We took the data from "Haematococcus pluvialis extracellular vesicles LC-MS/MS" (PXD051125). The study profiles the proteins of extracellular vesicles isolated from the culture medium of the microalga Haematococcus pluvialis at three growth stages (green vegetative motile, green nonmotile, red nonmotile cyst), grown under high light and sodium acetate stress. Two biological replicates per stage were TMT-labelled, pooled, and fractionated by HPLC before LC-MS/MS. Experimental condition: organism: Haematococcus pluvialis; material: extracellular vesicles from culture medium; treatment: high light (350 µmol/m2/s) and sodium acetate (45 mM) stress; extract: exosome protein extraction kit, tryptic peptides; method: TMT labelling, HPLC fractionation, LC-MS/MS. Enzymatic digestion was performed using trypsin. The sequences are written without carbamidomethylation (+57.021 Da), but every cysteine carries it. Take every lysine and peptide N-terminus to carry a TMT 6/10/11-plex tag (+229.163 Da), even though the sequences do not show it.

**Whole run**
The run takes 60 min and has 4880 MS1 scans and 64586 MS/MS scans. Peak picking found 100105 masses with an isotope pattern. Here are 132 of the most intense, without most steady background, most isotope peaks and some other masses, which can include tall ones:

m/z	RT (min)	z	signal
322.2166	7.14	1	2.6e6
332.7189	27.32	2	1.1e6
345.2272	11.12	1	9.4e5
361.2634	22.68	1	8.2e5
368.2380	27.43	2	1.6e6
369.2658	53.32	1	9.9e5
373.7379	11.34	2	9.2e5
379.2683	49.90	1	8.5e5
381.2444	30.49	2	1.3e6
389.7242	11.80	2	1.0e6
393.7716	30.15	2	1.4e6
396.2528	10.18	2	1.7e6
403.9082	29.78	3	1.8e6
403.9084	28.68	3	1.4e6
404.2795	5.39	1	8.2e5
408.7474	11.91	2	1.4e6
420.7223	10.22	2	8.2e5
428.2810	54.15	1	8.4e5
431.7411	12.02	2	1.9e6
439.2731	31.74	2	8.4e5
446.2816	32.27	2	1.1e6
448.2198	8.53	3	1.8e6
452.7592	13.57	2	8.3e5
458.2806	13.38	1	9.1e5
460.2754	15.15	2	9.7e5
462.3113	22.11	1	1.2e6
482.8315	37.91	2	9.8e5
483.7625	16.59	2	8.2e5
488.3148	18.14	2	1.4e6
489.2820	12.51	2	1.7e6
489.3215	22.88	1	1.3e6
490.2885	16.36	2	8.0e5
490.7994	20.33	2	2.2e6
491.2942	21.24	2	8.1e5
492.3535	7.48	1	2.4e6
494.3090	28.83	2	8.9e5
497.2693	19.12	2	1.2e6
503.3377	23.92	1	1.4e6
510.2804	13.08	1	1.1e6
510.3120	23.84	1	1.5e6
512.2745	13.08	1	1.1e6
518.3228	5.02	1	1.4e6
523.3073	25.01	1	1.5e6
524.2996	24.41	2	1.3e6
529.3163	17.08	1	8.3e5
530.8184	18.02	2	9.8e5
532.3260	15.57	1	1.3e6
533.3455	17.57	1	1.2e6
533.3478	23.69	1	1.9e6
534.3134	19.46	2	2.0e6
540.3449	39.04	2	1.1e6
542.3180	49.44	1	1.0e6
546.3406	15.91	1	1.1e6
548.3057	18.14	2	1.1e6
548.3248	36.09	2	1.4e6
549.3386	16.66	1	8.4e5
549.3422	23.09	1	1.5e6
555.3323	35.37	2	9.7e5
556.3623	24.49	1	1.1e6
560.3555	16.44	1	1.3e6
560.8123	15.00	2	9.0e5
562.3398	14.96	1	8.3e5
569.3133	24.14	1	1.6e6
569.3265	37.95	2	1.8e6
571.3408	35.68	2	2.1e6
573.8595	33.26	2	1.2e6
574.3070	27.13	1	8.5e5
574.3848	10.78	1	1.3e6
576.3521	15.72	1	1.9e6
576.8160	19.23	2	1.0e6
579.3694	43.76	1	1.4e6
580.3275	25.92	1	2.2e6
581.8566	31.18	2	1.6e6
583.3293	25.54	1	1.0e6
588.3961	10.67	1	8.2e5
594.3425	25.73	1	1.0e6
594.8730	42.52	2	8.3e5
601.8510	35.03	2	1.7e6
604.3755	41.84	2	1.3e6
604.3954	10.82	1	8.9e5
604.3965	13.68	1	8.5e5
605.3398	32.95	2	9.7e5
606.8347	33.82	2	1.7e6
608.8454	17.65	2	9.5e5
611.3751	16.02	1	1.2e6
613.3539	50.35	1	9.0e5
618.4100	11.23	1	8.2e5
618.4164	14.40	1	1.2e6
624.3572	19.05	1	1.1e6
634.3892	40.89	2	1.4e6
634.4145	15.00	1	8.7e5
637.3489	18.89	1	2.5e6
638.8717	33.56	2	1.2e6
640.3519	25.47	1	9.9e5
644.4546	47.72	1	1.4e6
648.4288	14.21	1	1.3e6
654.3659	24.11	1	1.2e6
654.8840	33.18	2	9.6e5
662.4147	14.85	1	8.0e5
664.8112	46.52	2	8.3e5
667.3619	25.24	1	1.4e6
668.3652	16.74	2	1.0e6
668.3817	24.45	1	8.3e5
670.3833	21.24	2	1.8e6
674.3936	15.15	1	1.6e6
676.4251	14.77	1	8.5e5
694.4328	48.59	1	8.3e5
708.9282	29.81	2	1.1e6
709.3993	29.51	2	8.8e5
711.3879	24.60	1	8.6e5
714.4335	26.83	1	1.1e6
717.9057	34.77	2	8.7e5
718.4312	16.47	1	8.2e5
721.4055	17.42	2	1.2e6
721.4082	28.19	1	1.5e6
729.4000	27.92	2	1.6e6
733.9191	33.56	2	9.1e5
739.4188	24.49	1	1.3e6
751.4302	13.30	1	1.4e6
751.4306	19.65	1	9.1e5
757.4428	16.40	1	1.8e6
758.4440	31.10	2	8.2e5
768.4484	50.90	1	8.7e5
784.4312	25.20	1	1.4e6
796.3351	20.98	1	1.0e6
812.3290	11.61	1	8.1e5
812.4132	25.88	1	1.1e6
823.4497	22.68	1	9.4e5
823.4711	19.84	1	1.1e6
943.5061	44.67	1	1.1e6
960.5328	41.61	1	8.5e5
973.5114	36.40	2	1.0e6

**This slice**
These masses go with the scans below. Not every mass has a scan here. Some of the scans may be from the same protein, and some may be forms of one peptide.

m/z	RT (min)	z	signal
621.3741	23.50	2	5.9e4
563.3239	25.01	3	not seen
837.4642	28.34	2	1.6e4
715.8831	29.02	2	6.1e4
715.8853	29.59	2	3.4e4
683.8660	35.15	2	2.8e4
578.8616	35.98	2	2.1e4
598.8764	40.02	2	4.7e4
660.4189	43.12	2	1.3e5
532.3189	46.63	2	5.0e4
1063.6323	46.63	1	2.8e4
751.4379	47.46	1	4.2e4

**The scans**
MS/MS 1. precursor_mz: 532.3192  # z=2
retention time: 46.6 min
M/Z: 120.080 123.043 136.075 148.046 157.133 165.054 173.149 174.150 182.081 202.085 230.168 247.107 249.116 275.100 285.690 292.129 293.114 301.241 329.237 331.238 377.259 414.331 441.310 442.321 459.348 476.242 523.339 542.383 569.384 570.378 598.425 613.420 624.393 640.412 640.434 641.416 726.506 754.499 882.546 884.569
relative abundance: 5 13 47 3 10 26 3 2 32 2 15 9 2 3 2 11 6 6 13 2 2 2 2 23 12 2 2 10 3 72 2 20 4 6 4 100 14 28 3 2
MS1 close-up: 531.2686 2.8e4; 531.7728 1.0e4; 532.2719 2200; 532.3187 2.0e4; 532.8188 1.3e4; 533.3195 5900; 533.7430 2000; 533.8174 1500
Annotation:
182.081  y1 +Y
329.237  b1 +V
442.321  b2 +L
570.378  b3 +Q
641.416  b4 +A
754.499  b5 +I
292.129  y2-H2O
293.114  y2-NH3
624.393  b4-NH3
301.241  a1
542.383  a3
613.420  a4
726.506  a5
136.075  immonium Y
230.168  cleaved tag
Ranking:
  VLQAIQY, probability 99%
Protein: thioredoxin-dependent peroxiredoxin (HaLaN_09722, A0A699Z3D4, Haematococcus lacustris)

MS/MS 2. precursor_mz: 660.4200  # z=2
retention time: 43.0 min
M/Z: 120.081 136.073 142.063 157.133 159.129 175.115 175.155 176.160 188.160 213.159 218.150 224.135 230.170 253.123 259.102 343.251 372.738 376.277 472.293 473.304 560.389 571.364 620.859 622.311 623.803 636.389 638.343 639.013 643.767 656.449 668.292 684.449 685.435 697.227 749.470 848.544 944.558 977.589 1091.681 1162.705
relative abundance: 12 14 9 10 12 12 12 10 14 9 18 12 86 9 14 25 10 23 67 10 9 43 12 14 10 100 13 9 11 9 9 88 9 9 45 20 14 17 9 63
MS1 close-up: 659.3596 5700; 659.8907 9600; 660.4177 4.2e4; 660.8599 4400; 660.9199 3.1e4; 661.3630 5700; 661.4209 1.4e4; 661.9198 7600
Annotation:
376.277  y1 +K
636.389  y3 +PY
749.470  y4 +L
848.544  y5 +V
977.589  y6 +E
343.251  b1 +L
472.293  b2 +E
571.364  b3 +V
684.449  b4 +L
944.558  b6 +PY
656.449  a4
213.159  int VL
136.073  immonium Y
230.170  cleaved tag
Ranking:
  LEVLPYK, probability 98%
Protein: Uncharacterized protein (HaLaN_21352, A0A699ZZ61, Haematococcus lacustris)

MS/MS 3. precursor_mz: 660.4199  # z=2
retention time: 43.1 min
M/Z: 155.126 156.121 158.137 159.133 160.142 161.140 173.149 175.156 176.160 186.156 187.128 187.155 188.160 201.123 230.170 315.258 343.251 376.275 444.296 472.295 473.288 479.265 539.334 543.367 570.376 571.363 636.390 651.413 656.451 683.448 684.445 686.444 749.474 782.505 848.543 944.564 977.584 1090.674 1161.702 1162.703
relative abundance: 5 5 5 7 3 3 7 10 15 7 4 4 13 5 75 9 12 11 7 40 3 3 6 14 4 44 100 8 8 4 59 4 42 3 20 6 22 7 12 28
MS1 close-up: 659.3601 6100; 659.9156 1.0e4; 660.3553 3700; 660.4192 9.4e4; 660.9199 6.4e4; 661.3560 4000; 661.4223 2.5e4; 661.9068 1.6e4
Same precursor as scan 2 and at about the same time. The peaks in common include that scan's b3, b4, b6, y1, y3, y4, y5 and y6.
Annotation:
376.275  y1 +K
539.334  y2 +Y
636.390  y3 +P
749.474  y4 +L
848.543  y5 +V
977.584  y6 +E
343.251  b1 +L
472.295  b2 +E
571.363  b3 +V
684.445  b4 +L
944.564  b6 +PY
315.258  a1
444.296  a2
543.367  a3
656.451  a4
651.413  p-H2O++
230.170  cleaved tag
Ranking:
  LEVLPYK, probability 99%
Protein: Uncharacterized protein (HaLaN_21352, A0A699ZZ61, Haematococcus lacustris)

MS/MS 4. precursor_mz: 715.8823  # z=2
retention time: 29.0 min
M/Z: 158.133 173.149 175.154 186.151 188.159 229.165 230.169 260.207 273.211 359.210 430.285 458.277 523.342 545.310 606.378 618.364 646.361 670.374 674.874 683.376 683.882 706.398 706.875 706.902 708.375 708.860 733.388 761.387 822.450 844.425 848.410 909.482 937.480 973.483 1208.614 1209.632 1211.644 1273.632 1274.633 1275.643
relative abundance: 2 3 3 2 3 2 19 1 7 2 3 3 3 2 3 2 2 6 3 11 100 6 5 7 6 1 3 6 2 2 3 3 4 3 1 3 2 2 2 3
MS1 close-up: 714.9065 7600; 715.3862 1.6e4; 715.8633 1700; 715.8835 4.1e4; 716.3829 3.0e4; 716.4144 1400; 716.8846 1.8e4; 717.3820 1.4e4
Annotation:
523.342  y2 +FK
670.374  y3 +M[+15.9949]
973.483  y6 +STD
359.210  b1 +E
458.277  b2 +V
545.310  b3 +S
646.361  b4 +T
761.387  b5 +D
606.378  y3-CH4SO
822.450  y5-CH4SO
909.482  y6-CH4SO
844.425  b6-CH4SO
430.285  a2
618.364  a4
733.388  a5
683.882  p-CH4SO++
706.875  p-H2O++
230.169  cleaved tag
Ranking:
  EVSTDM[+15.9949]FK, probability 90%
Protein: Non-canonical E2 ubiquitin-conjugating enzyme C-terminal domain-containing protein (HaLaN_08662, A0A699YRN1, Haematococcus lacustris)

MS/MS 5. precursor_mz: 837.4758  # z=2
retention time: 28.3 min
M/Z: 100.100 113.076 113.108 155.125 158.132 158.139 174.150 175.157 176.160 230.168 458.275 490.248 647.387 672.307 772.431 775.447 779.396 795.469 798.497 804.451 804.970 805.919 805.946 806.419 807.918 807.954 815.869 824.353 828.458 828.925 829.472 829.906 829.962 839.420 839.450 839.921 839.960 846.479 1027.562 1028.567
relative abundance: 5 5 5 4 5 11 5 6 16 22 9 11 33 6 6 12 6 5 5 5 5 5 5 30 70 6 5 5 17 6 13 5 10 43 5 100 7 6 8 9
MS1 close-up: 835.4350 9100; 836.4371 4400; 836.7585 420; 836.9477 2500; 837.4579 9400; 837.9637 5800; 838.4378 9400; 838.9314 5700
Annotation:
647.387  y4
775.447  y5 +Q
846.479  y6 +A
458.275  b2 +LD
828.458  b6
1027.562  b8 +AQ
230.168  cleaved tag
1028.567  b8 13C
Ranking:
  LDEAAVAQPSSK, probability 90%
Protein: Coiled-coil domain-containing protein 86 (HaLaN_05439, A0A699Z412, Haematococcus lacustris)

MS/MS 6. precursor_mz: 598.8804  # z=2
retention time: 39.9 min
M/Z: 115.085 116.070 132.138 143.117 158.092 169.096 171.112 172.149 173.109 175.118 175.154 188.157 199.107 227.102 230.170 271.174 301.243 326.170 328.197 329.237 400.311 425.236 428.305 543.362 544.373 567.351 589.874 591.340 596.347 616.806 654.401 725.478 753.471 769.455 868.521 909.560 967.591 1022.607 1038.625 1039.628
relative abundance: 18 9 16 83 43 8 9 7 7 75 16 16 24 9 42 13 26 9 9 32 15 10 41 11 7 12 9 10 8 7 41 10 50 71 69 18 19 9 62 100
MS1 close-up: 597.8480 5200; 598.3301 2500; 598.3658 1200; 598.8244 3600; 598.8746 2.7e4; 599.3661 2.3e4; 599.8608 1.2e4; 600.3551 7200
Annotation:
175.118  y1 +R
543.362  y5
769.455  y7 +PE
868.521  y8 +V
329.237  b1 +V
428.305  b2 +V
654.401  b4 +PE
753.471  b5 +V
909.560  b7 +VG
158.092  y1-NH3
271.174  y2-NH3
328.197  y3-NH3
301.243  a1
400.311  a2
725.478  a5
589.874  p-H2O++
143.117  int GL-CO
171.112  int GL
199.107  int PE-CO
227.102  int PE
326.170  int VPE
425.236  int VPEV
230.170  cleaved tag
Ranking:
  VVPEVVGLR, probability 99%
Protein: Kinesin-like protein (HaLaN_11283, A0A699Z0T3, Haematococcus lacustris)

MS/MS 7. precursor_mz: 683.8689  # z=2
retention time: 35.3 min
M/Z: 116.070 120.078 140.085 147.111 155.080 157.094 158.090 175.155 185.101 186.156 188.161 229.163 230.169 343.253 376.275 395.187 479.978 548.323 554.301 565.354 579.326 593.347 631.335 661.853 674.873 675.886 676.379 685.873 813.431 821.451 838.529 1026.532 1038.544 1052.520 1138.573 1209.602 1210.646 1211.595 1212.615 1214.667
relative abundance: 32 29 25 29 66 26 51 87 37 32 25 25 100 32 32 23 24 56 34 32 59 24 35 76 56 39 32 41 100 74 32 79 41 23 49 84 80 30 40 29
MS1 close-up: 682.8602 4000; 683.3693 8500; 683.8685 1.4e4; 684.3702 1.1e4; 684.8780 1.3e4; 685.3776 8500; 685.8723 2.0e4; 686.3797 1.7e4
Annotation:
554.301  y5
579.326  b3 +TTF
813.431  b5 +FS
1038.544  b7 +PQ
158.090  y1-NH3
674.873  p-H2O++
230.169  cleaved tag
Ranking:
  TTFFSPQGPR, probability 40%
Protein: Non-canonical E2 ubiquitin-conjugating enzyme C-terminal domain-containing protein (HaLaN_08662, A0A699YRN1, Haematococcus lacustris), if the peptide is right

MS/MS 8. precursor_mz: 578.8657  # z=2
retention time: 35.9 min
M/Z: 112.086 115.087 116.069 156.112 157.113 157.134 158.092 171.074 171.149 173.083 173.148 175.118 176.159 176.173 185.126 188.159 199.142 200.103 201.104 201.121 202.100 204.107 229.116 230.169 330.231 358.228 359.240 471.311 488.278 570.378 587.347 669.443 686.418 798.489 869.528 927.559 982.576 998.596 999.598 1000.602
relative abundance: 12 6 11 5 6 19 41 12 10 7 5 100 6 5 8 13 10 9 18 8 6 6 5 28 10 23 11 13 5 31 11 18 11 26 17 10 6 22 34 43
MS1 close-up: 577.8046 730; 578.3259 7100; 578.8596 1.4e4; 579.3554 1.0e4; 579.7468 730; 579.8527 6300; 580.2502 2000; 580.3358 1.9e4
Annotation:
175.118  y1 +R
359.240  y3 +AL
488.278  y4 +E
587.347  y5 +V
686.418  y6 +V
358.228  b1 +Q
471.311  b2 +I
570.378  b3 +V
669.443  b4 +V
798.489  b5 +E
869.528  b6 +A
158.092  y1-NH3
330.231  a1
157.134  int AL-CO
171.149  int VV-CO
185.126  int AL
199.142  int VV
201.121  int VE-CO
229.116  int VE
112.086  immonium R-NH3
230.169  cleaved tag
Ranking:
  QIVVEALR, probability 99%
Protein: Putative pumilio 8, chloroplastic (HaLaN_21050, A0A699ZYN3, Haematococcus lacustris)

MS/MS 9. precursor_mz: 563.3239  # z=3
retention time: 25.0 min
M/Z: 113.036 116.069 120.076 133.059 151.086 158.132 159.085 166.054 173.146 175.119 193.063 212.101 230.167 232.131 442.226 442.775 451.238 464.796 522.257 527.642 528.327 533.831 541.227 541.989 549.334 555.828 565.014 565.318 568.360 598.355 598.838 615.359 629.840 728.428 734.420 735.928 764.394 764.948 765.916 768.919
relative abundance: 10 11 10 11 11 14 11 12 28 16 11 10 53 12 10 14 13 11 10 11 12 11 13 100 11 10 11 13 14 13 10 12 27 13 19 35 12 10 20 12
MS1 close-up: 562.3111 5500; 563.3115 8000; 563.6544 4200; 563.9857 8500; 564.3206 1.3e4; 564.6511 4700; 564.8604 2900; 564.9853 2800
Annotation:
175.119  y1 +R
522.257  y11++
728.428  b11++
151.086  y3-H2O++
Ranking:
  KGEDGGGIPVSGR as its M+1 isotope, probability 40%
  SSVAGTPLTARSRR, probability 5%
More than one sequence is compatible with the scan.
Protein: Coiled-coil domain-containing protein 86 (HaLaN_05439, A0A699Z412, Haematococcus lacustris), if the peptide is right

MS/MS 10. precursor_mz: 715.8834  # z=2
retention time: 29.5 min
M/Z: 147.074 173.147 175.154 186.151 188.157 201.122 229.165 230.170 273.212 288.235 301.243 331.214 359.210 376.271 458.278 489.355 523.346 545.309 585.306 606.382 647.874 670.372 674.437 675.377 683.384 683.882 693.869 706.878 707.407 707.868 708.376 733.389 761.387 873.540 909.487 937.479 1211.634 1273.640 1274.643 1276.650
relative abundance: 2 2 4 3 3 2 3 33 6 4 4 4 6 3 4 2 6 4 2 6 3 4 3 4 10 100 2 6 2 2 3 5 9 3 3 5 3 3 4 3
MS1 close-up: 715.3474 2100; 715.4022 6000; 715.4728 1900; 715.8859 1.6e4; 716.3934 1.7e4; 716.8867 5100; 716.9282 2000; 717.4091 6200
Same precursor as scan 4. The peaks in common include that scan's b1, b2, b3, b5, y2 and y3.
Annotation:
376.271  y1 +K
523.346  y2 +F
670.372  y3 +M[+15.9949]
359.210  b1 +E
458.278  b2 +V
545.309  b3 +S
761.387  b5 +TD
909.487  y6-CH4SO
331.214  a1
733.389  a5
683.882  p-CH4SO++
706.878  p-H2O++
230.170  cleaved tag
Ranking:
  EVSTDM[+15.9949]FK, probability 99%
Protein: Non-canonical E2 ubiquitin-conjugating enzyme C-terminal domain-containing protein (HaLaN_08662, A0A699YRN1, Haematococcus lacustris)

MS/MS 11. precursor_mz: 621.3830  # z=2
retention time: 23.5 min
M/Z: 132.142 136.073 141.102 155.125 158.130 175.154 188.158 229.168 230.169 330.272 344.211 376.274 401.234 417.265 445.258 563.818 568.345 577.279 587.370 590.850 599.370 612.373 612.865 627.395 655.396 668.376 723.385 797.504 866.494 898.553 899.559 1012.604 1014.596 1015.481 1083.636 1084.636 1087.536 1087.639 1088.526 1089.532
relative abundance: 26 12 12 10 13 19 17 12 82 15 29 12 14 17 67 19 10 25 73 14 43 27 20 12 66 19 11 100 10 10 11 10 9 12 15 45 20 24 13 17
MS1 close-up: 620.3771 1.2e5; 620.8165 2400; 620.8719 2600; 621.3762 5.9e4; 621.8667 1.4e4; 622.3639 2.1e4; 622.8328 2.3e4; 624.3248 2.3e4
Annotation:
376.274  y1 +K
587.370  y3 +PN
797.504  y5 +PL
898.553  y6 +T
344.211  b1 +N
445.258  b2 +T
655.396  b4 +PL
866.494  b6 +PN
417.265  a2
612.373  p-H2O++
612.865  p-NH3++
230.169  cleaved tag
899.559  y6 13C
Ranking:
  NTPLPNK, probability 90%
Protein: Kinesin-like protein (HaLaN_11283, A0A699Z0T3, Haematococcus lacustris)

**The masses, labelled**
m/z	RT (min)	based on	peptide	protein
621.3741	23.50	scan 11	NTPLPNK	Kinesin-like protein (A0A699Z0T3)
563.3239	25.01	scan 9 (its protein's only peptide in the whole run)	KGEDGGGIPVSGR as its M+1 isotope (only a guess)	Coiled-coil domain-containing protein 86 (A0A699Z412), if the peptide is right (rests on one peptide)
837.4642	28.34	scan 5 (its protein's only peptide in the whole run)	LDEAAVAQPSSK	Coiled-coil domain-containing protein 86 (A0A699Z412) (rests on one peptide)
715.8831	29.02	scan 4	EVSTDM[+15.9949]FK	Non-canonical E2 ubiquitin-conjugating enzyme C-terminal domain-containing protein (A0A699YRN1)
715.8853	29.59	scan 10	EVSTDM[+15.9949]FK	Non-canonical E2 ubiquitin-conjugating enzyme C-terminal domain-containing protein (A0A699YRN1)
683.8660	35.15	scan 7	TTFFSPQGPR (only a guess)	Non-canonical E2 ubiquitin-conjugating enzyme C-terminal domain-containing protein (A0A699YRN1), if the peptide is right
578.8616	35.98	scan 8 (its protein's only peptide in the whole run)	QIVVEALR	Putative pumilio 8, chloroplastic (A0A699ZYN3) (rests on one peptide)
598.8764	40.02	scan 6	VVPEVVGLR	Kinesin-like protein (A0A699Z0T3)
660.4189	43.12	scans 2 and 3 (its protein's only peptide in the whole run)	LEVLPYK	Uncharacterized protein (A0A699ZZ61) (rests on one peptide)
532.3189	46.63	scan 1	VLQAIQY	thioredoxin-dependent peroxiredoxin (A0A699Z3D4)
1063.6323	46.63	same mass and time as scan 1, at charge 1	VLQAIQY	thioredoxin-dependent peroxiredoxin (A0A699Z3D4)
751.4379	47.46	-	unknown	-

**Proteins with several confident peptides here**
- Scans 6 and 11: 2 peptides of Kinesin-like protein (HaLaN_11283, A0A699Z0T3, Haematococcus lacustris). These scans cover residues 75-83 and 259-265 of its 415 residues.